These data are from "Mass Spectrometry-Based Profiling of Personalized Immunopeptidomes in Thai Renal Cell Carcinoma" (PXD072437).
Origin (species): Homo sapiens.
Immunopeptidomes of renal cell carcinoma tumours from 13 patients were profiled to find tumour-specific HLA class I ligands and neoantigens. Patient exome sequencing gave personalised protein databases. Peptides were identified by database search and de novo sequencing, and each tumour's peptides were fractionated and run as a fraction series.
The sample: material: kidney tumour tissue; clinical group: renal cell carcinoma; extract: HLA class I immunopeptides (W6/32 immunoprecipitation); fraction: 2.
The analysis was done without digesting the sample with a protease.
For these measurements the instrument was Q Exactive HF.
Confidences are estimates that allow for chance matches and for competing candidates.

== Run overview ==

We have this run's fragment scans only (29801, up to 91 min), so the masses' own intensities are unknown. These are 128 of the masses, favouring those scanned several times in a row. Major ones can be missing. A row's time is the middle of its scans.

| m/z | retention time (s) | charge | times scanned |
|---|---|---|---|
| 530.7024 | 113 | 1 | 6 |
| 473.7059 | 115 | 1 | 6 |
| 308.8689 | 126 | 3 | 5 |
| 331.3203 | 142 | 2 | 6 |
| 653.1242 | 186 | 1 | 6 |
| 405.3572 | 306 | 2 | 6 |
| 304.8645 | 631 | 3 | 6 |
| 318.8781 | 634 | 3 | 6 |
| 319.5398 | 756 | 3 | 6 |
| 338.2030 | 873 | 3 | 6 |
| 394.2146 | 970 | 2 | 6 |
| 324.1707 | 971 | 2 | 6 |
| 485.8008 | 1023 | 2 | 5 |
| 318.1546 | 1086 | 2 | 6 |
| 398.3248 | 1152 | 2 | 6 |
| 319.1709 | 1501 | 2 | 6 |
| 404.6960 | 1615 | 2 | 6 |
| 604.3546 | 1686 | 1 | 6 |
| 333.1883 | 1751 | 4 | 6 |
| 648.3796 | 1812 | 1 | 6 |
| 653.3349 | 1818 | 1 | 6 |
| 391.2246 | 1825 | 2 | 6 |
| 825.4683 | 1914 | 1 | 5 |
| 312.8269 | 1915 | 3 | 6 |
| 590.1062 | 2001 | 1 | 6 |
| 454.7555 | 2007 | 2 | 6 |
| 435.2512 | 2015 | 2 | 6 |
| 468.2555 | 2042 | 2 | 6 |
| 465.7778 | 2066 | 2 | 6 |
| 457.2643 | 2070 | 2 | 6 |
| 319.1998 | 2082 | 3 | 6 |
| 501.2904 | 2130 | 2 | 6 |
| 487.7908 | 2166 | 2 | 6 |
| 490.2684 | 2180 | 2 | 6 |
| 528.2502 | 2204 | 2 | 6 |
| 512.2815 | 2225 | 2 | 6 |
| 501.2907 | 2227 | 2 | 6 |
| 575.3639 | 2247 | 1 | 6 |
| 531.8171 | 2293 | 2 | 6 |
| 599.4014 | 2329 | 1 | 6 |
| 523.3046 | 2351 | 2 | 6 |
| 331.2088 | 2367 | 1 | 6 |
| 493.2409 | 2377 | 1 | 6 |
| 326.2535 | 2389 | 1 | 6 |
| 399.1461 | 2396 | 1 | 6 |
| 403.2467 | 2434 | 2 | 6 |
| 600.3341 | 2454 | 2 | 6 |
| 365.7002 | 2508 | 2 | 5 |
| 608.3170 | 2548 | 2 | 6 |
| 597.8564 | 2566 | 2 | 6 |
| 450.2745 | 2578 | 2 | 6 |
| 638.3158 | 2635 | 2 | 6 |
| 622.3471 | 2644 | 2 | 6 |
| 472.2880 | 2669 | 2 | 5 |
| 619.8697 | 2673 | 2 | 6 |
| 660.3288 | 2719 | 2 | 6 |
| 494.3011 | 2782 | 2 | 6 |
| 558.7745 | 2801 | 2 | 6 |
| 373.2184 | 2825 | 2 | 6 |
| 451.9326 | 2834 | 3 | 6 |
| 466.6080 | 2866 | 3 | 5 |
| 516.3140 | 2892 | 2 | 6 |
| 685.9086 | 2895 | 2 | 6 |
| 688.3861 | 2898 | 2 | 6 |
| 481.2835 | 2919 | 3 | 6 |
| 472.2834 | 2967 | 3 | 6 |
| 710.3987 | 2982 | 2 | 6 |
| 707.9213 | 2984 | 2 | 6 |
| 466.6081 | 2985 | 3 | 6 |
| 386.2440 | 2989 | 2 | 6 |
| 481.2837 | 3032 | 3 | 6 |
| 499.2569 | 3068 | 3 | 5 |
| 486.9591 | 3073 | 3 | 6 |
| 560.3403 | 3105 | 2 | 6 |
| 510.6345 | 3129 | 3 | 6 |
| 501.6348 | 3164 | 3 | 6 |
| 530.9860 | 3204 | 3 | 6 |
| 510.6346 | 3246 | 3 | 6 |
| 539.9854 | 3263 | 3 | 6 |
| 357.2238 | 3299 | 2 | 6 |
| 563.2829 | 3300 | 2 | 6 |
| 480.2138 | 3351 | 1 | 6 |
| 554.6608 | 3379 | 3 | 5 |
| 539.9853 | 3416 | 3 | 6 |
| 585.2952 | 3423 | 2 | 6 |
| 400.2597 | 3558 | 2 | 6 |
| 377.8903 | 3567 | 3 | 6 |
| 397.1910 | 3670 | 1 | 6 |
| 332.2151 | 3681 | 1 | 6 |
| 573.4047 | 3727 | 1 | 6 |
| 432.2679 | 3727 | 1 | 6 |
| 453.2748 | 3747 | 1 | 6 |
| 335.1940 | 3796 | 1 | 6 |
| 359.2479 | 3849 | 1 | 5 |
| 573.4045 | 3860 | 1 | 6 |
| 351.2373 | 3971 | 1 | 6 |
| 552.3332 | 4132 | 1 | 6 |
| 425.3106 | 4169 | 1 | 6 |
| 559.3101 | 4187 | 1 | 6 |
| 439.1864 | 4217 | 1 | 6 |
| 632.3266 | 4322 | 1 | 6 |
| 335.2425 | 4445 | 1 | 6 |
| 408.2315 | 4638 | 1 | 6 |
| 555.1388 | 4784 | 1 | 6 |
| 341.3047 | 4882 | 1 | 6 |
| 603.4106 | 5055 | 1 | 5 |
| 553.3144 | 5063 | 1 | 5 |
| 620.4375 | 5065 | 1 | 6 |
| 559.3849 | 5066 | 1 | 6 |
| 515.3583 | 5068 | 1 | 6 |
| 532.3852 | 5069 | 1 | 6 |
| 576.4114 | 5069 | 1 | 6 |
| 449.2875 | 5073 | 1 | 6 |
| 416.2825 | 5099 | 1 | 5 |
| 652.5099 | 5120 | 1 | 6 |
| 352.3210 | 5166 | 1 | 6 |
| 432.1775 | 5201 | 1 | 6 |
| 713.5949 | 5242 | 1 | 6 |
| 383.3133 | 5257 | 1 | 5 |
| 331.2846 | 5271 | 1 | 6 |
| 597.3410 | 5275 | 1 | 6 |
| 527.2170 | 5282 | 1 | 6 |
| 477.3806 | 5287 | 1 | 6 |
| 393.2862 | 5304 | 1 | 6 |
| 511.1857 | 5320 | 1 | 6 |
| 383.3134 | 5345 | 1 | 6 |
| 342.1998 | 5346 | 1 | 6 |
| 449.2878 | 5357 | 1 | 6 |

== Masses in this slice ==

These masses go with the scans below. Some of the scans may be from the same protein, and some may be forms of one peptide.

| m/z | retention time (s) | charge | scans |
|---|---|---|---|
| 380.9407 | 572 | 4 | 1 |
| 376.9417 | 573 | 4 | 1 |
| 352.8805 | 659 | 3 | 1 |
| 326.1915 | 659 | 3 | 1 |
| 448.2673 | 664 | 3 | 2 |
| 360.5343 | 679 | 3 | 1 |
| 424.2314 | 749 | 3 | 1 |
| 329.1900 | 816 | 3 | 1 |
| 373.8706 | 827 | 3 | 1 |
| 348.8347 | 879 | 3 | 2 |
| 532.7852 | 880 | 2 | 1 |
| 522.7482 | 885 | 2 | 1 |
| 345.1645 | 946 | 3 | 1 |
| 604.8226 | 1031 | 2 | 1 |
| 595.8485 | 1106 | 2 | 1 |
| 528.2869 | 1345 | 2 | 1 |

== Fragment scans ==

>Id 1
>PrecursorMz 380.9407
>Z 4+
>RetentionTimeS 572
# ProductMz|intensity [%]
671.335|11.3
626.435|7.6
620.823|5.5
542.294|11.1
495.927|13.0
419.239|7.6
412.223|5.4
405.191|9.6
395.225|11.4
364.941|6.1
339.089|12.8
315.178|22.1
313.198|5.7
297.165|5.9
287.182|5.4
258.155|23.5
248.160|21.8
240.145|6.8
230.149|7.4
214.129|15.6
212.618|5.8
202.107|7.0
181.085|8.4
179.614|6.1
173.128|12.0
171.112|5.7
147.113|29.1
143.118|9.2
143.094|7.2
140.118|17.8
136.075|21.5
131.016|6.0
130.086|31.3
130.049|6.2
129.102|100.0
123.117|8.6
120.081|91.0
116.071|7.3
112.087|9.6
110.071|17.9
Leading candidate: RTM(ox)ESTKEFFTK - firm
Protein: UDP-N-acetylhexosamine pyrophosphorylase (UAP1, Q16222)
Peaks accounted for: imm. R-NH3 at 112.087 | y2-NH3^2 at 116.071 | imm. F at 120.081 | y1-H2O at 129.102 | y1-NH3 at 130.086 | y1 at 147.113 | y2-H2O at 230.149 | b2-H2O at 240.145 | y2 at 248.160 | b2 at 258.155 | precursor-CH4SO^4 at 364.941 | y3 at 395.225 | b3 at 405.191 | y4 at 542.294 | y5 at 671.335

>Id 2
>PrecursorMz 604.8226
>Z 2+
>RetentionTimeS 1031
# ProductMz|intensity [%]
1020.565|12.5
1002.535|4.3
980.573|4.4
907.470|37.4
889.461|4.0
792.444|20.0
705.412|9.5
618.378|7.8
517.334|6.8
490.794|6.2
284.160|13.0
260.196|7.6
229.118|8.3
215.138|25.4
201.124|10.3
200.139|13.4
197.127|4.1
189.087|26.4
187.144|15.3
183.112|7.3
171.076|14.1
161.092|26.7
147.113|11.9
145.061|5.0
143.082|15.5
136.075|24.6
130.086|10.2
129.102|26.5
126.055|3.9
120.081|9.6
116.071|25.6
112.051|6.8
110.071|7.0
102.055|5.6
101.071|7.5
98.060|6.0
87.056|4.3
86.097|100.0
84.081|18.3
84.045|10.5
Leading candidate: STLDSSTGSLLK - firm
Protein: Inner nuclear membrane protein Man1 (LEMD3, Q9Y2U8)
Peaks accounted for: imm. K-NH3 at 84.081 | imm. L/I at 86.097 | y1-H2O at 129.102 | y1-NH3 at 130.086 | internal-GS at 145.061 | y1 at 147.113 | a2 at 161.092 | b2-H2O at 171.076 | internal-SL-H2O at 183.112 | internal-TL-CO at 187.144 | b2 at 189.087 | internal-TL-H2O at 197.127 | internal-SL at 201.124 | internal-TL at 215.138 | internal-LD at 229.118 | y2 at 260.196 | b3-H2O at 284.160 | y5 at 517.334 | y6 at 618.378 | y7 at 705.412 | y8 at 792.444 | y9-H2O at 889.461 | y9 at 907.470 | y10-H2O at 1002.535

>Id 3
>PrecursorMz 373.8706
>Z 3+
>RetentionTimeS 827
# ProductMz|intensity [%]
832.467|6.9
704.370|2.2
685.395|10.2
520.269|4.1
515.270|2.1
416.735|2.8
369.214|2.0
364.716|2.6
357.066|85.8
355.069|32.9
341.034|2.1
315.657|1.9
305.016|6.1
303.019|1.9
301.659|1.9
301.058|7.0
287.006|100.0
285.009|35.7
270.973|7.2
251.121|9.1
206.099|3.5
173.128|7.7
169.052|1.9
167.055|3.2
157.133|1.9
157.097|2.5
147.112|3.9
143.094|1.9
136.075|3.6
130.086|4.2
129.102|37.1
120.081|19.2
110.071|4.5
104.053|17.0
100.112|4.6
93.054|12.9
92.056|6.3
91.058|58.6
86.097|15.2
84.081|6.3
Leading candidate: GVMFGDRPLK - good
Protein: Splicing regulatory glutamine/lysine-rich protein 1 (SREK1, Q8WXA9)
Peaks accounted for: imm. K-NH3 at 84.081 | imm. L/I at 86.097 | imm. M at 104.053 | imm. F at 120.081 | a2 at 129.102 | y1-NH3 at 130.086 | y1 at 147.112 | b2 at 157.097 | y7^2 at 416.735 | y6 at 685.395 | y7 at 832.467

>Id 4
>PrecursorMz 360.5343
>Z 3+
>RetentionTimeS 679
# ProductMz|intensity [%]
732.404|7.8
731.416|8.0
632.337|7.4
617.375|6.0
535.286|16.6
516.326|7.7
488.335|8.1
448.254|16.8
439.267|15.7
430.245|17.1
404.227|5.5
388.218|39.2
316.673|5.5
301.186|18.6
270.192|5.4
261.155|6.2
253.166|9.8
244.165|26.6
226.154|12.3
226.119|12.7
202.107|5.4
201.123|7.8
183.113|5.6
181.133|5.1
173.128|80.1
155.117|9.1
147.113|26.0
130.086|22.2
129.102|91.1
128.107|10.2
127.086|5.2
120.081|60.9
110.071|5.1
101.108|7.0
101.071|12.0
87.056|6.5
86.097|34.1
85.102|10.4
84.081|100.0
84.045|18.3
Leading candidate: KAFTPFSGPK - firm
Protein: Xaa-Pro dipeptidase (PEPD, P12955)
Peaks accounted for: imm. K-NH3 at 84.081 | a1 at 101.108 | imm. F at 120.081 | y1-H2O at 129.102 | y1-NH3 at 130.086 | y1 at 147.113 | b2-NH3 at 183.113 | y2-H2O at 226.154 | y2 at 244.165 | y3 at 301.186 | y6^2 at 316.673 | y4 at 388.218 | b4-H2O at 430.245 | b4 at 448.254 | y5 at 535.286 | y6 at 632.337

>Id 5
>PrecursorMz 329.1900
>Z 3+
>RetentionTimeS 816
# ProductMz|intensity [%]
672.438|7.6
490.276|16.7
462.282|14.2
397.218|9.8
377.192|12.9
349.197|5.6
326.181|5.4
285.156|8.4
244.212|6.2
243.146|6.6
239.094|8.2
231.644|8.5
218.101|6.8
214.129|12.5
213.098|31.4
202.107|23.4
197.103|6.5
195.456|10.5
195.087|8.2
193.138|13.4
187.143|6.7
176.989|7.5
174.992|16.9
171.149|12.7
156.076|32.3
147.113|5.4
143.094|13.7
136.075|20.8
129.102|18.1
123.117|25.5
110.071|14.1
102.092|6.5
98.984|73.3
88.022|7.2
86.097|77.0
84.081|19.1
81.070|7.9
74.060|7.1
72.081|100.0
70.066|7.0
Leading candidate: GRYLVALGH - firm
Protein: PDZ and LIM domain protein 7 (PDLIM7, Q9NR12)
Peaks accounted for: imm. V at 72.081 | imm. L/I at 86.097 | imm. H at 110.071 | imm. Y at 136.075 | y1 at 156.076 | y2-H2O at 195.087 | b2-NH3 at 197.103 | y2 at 213.098 | b2 at 214.129 | y3 at 326.181 | a3 at 349.197 | b3 at 377.192 | y4 at 397.218 | a4 at 462.282 | b4 at 490.276

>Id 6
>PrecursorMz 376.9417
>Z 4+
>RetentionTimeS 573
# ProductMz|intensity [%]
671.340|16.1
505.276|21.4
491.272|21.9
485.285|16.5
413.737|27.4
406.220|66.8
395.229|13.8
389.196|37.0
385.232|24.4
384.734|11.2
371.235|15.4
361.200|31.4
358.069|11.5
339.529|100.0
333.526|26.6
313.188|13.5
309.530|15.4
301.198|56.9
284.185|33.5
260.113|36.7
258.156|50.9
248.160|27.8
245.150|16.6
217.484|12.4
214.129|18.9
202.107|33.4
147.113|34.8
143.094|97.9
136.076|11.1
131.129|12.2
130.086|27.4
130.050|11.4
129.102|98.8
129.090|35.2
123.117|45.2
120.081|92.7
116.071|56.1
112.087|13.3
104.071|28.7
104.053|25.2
Relative to scan 1, the neutral mass is about 16.00 Da lighter. Recurring here: scan 1's b2, y1, y2, y3 and y5. Shifted by that mass: that scan's b3 to 389.196.
Leading candidate: RTMESTKEFFTK - firm
Protein: UDP-N-acetylhexosamine pyrophosphorylase (UAP1, Q16222)
Peaks accounted for: imm. M at 104.053 | imm. R-NH3 at 112.087 | y2-NH3^2 at 116.071 | imm. F at 120.081 | y1-H2O at 129.102 | y1-NH3 at 130.086 | y1 at 147.113 | y2 at 248.160 | b2 at 258.156 | a3 at 361.200 | b3 at 389.196 | y3 at 395.229 | y5 at 671.340

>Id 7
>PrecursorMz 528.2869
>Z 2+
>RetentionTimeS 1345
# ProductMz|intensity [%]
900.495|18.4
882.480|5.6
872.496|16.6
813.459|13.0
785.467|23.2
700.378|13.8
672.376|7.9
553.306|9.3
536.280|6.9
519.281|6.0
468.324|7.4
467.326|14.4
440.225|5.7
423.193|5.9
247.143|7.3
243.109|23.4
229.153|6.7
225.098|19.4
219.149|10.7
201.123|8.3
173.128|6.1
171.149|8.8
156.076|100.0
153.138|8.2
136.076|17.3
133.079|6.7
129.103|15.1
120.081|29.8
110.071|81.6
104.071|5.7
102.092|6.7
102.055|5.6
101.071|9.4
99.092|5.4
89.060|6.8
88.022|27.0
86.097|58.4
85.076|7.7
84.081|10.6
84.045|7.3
Leading candidate: (pyro)-QTARLFLSH - fair
Protein: Ral GTPase-activating protein subunit beta (RALGAPB, Q86X10), if the peptide is right
Peaks accounted for: a1 at 84.045 | imm. L/I at 86.097 | imm. Q at 101.071 | imm. H at 110.071 | imm. F at 120.081 | y1 at 156.076 | internal-LS-CO at 173.128 | internal-LS at 201.123 | y2-H2O at 225.098 | y2 at 243.109 | b4-NH3 at 423.193 | b4 at 440.225 | precursor-H2O^2 at 519.281 | b5-NH3 at 536.280 | b5 at 553.306 | b6 at 700.378 | a7 at 785.467 | b7 at 813.459 | a8 at 872.496 | b8-H2O at 882.480 | b8 at 900.495

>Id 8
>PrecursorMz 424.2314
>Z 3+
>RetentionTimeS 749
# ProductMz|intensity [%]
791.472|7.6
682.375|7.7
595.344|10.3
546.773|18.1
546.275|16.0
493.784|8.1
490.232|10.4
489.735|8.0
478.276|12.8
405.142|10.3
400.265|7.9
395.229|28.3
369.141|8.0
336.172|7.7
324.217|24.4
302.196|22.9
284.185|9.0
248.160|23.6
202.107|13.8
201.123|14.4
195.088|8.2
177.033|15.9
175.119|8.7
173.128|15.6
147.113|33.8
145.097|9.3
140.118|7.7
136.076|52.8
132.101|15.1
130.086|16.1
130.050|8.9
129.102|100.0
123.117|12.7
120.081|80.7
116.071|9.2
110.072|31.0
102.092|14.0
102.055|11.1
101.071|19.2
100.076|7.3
Leading candidate: KAFNQSSIFTK - firm
Protein: Zinc finger protein 92 (ZNF92, Q03936)
Peaks accounted for: imm. Q at 101.071 | y2-NH3^2 at 116.071 | imm. F at 120.081 | y1-H2O at 129.102 | y1-NH3 at 130.086 | y1 at 147.113 | y2 at 248.160 | y3 at 395.229 | y5 at 595.344 | y6 at 682.375

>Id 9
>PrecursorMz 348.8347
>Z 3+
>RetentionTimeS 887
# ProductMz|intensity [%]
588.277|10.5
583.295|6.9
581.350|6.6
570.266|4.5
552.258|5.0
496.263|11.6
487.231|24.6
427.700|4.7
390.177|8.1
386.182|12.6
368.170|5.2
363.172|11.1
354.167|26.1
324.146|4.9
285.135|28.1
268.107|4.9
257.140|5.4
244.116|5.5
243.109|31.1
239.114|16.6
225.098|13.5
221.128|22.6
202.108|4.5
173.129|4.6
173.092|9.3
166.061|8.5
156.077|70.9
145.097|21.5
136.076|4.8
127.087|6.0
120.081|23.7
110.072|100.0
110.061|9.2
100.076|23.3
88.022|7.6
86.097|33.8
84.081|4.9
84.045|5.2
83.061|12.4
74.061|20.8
Leading candidate: ATFHTPFSH - firm
Protein: Enoyl-CoA delta isomerase 2 (ECI2, O75521)
Peaks accounted for: imm. T at 74.061 | imm. H at 110.072 | imm. F at 120.081 | a2 at 145.097 | y1 at 156.077 | b2 at 173.092 | y2-H2O at 225.098 | internal-HT at 239.114 | y2 at 243.109 | y4^2 at 244.116 | internal-FH-CO at 257.140 | internal-FH at 285.135 | y6-H2O^2 at 354.167 | y6^2 at 363.172 | internal-TFH-H2O at 368.170 | internal-TFH at 386.182 | y3 at 390.177 | y7-H2O^2 at 427.700 | y4 at 487.231 | y5-H2O at 570.266 | y5 at 588.277

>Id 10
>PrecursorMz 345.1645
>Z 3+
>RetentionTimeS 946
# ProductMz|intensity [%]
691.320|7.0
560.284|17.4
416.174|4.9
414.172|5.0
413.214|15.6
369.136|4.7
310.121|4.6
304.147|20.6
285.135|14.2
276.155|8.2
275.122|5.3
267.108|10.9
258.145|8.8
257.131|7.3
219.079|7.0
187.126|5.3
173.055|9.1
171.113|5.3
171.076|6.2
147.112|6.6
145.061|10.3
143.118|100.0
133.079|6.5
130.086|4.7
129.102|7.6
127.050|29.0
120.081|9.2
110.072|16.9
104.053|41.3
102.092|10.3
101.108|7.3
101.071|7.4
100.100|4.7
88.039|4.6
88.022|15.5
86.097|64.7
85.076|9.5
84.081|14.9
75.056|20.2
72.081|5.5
Leading candidate: GIGDMFHEK - firm
Protein: Collagen alpha-2(VI) chain (COL6A2, P12110)
Peaks accounted for: imm. K-NH3 at 84.081 | imm. L/I at 86.097 | imm. D at 88.039 | imm. K at 101.108 | imm. M at 104.053 | imm. H at 110.072 | imm. F at 120.081 | y1-H2O at 129.102 | y1-NH3 at 130.086 | a2 at 143.118 | internal-GD-CO at 145.061 | y1 at 147.112 | b2 at 171.113 | internal-GD at 173.055 | y2-H2O at 258.145 | internal-HE at 267.108 | y2 at 276.155 | internal-FH at 285.135 | y3 at 413.214 | internal-MFH at 416.174 | y4 at 560.284 | y5 at 691.320

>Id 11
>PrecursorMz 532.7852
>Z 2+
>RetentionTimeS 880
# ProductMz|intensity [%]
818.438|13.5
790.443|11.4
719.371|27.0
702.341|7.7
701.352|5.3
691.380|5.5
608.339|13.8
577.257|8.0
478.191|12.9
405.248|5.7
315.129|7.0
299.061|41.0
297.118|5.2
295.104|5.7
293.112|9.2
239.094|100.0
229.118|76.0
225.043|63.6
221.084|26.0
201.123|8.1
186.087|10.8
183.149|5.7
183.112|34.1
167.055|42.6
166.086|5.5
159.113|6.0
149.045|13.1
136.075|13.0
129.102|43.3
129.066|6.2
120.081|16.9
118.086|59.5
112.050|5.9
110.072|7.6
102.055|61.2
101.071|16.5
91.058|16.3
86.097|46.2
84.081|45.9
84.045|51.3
Leading candidate: KIYEGQVEV - firm
Protein: Large ribosomal subunit protein uL18 (RPL5, P46777)
Peaks accounted for: imm. E-H2O at 84.045 | imm. K-NH3 at 84.081 | imm. L/I at 86.097 | imm. Q at 101.071 | imm. E at 102.055 | y1 at 118.086 | imm. Y at 136.075 | y2-H2O at 229.118 | internal-EGQ-H2O at 297.118 | internal-EGQ at 315.129 | b3 at 405.248 | internal-YEGQ at 478.191 | a6 at 691.380 | b6-H2O at 701.352 | b6-NH3 at 702.341 | b6 at 719.371 | a7 at 790.443 | b7 at 818.438

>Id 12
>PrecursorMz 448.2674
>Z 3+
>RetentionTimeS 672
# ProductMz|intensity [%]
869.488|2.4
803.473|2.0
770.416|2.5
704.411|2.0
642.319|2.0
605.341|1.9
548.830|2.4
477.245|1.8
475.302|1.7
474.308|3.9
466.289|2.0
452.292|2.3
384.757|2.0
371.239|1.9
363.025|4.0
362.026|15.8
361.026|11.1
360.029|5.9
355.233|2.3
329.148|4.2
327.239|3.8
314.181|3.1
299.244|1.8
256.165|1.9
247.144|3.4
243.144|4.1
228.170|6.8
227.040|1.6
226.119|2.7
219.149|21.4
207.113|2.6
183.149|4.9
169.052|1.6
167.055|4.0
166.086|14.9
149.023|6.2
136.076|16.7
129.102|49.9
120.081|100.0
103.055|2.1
Leading candidate: FVKVVKNKAYF - firm
Protein: Large ribosomal subunit protein uL18 (RPL5, P46777)
Peaks accounted for: imm. F at 120.081 | imm. Y at 136.076 | y1 at 166.086 | a2 at 219.149 | internal-VK at 228.170 | internal-KN at 243.144 | b2 at 247.144 | internal-NKA at 314.181 | internal-VKV at 327.239 | y2 at 329.148 | internal-KNK at 371.239 | b4 at 474.308 | internal-NKAY at 477.245 | y9^2 at 548.830 | y5 at 642.319 | y6 at 770.416 | y7 at 869.488

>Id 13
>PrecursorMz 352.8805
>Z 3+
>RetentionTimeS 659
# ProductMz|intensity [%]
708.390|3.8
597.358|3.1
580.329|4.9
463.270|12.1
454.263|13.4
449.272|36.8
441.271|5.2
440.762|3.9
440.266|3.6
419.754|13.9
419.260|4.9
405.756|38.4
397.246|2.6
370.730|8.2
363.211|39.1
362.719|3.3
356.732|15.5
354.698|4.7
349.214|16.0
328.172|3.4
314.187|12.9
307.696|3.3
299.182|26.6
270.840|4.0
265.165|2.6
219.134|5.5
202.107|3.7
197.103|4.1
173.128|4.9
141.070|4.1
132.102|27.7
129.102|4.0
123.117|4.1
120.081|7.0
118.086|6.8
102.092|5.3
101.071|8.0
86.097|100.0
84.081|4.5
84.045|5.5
Leading candidate: GRNIRQLSL - firm
Protein: Suppressor of SWI4 1 homolog (PPAN, Q9NQ55)
Peaks accounted for: imm. Q-NH3 at 84.045 | imm. L/I at 86.097 | imm. Q at 101.071 | y1 at 132.102 | b2-NH3 at 197.103 | y2 at 219.134 | b5^2 at 299.182 | b3 at 328.172 | b6-NH3^2 at 354.698 | b6^2 at 363.211 | b7^2 at 419.754 | b8-H2O^2 at 454.263 | b8^2 at 463.270 | b5-NH3 at 580.329 | b5 at 597.358 | b6-NH3 at 708.390

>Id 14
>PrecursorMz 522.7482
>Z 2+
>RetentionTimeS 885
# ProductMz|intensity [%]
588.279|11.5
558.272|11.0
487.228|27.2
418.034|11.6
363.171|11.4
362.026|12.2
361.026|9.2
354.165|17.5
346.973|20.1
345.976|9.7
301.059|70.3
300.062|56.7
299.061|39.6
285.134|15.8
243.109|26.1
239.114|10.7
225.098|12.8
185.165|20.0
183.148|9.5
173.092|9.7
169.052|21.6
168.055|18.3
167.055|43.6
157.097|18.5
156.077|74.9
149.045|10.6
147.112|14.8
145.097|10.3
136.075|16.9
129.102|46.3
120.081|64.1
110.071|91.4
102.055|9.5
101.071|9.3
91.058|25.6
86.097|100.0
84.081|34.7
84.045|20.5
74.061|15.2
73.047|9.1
The same neutral mass as scan 9, in a different charge state and at about the same time. Shared peaks include scan 9's b2, y1, y2, y4, y5 and y6^2.
Leading candidate: ATFHTPFSH - firm
Protein: Enoyl-CoA delta isomerase 2 (ECI2, O75521)
Peaks accounted for: imm. T at 74.061 | imm. H at 110.071 | imm. F at 120.081 | a2 at 145.097 | y1 at 156.077 | b2 at 173.092 | y2-H2O at 225.098 | y2 at 243.109 | y6-H2O^2 at 354.165 | y6^2 at 363.171 | y4 at 487.228 | b5 at 558.272 | y5 at 588.279

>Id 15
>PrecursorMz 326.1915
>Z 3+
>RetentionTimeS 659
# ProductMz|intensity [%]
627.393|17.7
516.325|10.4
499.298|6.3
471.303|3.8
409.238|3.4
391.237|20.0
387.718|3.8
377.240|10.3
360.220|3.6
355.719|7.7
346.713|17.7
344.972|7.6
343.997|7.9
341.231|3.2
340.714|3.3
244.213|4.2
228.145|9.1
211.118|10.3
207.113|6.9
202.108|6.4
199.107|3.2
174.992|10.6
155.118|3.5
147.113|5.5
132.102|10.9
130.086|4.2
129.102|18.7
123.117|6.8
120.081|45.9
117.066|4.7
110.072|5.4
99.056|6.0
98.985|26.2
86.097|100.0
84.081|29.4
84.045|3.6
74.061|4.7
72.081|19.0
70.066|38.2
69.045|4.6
Leading candidate: ARLSAKM(ox)AL - firm
Protein: Phospholipid transfer protein (PLTP, P55058)
Peaks accounted for: imm. K-NH3 at 84.081 | imm. L/I at 86.097 | y1 at 132.102 | b2-NH3 at 211.118 | b2 at 228.145 | b3 at 341.231 | b7^2 at 387.718 | a5 at 471.303 | b5 at 499.298 | b6 at 627.393

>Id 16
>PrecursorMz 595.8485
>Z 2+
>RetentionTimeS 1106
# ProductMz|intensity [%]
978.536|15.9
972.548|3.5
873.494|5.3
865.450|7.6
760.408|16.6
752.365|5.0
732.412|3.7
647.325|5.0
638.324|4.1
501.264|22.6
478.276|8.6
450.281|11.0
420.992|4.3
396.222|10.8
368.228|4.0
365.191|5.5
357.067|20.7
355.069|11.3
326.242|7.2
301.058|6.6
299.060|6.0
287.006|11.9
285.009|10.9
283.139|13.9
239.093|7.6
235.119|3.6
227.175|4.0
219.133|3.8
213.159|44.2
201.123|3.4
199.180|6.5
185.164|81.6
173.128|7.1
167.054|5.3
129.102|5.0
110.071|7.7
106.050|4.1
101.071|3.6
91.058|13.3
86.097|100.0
Leading candidate: VIILNHPGQIS - firm
Protein: Elongation factor 1-alpha 1 (EEF1A1, P68104) (or a close relative)
Peaks accounted for: imm. L/I at 86.097 | imm. Q at 101.071 | y1 at 106.050 | imm. H at 110.071 | a2 at 185.164 | internal-II-CO at 199.180 | y2-H2O at 201.123 | b2 at 213.159 | y2 at 219.133 | internal-II at 227.175 | internal-HP at 235.119 | internal-PGQ at 283.139 | b3 at 326.242 | internal-LNH at 365.191 | internal-PGQI at 396.222 | b9-NH3^2 at 478.276 | y5 at 501.264 | y6 at 638.324 | y7 at 752.365 | y8 at 865.450 | y9 at 978.536

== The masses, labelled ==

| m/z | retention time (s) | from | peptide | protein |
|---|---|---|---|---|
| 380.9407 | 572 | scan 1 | RTM(ox)ESTKEFFTK | UAP1 |
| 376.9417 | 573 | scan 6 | RTMESTKEFFTK | UAP1 |
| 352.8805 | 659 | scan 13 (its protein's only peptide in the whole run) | GRNIRQLSL | PPAN (rests on one peptide) |
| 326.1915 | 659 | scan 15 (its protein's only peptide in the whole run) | ARLSAKM(ox)AL | PLTP (rests on one peptide) |
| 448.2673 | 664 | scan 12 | FVKVVKNKAYF | RPL5 |
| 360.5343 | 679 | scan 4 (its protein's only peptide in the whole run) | KAFTPFSGPK | PEPD (rests on one peptide) |
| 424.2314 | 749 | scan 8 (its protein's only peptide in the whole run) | KAFNQSSIFTK | ZNF92 (rests on one peptide) |
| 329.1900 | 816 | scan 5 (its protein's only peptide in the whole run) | GRYLVALGH | PDLIM7 (rests on one peptide) |
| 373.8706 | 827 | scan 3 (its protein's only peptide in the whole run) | GVMFGDRPLK | SREK1 (rests on one peptide) |
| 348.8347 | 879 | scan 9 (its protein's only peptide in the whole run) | ATFHTPFSH | ECI2 (rests on one peptide) |
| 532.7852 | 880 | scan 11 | KIYEGQVEV | RPL5 |
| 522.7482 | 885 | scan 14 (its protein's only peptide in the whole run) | ATFHTPFSH | ECI2 (rests on one peptide) |
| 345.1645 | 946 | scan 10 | GIGDMFHEK | COL6A2 |
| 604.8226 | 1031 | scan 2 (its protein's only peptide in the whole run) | STLDSSTGSLLK | LEMD3 (rests on one peptide) |
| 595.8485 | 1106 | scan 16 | VIILNHPGQIS | EEF1A1 (or a close relative) |
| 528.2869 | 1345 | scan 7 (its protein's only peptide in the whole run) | (pyro)-QTARLFLSH (uncertain) | RALGAPB, if the peptide is right (rests on one peptide) |

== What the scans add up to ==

- Scans 11 and 12: 2 peptides of Large ribosomal subunit protein uL18 (RPL5, P46777). These scans cover residues 3-13 and 117-125 of its 297 residues.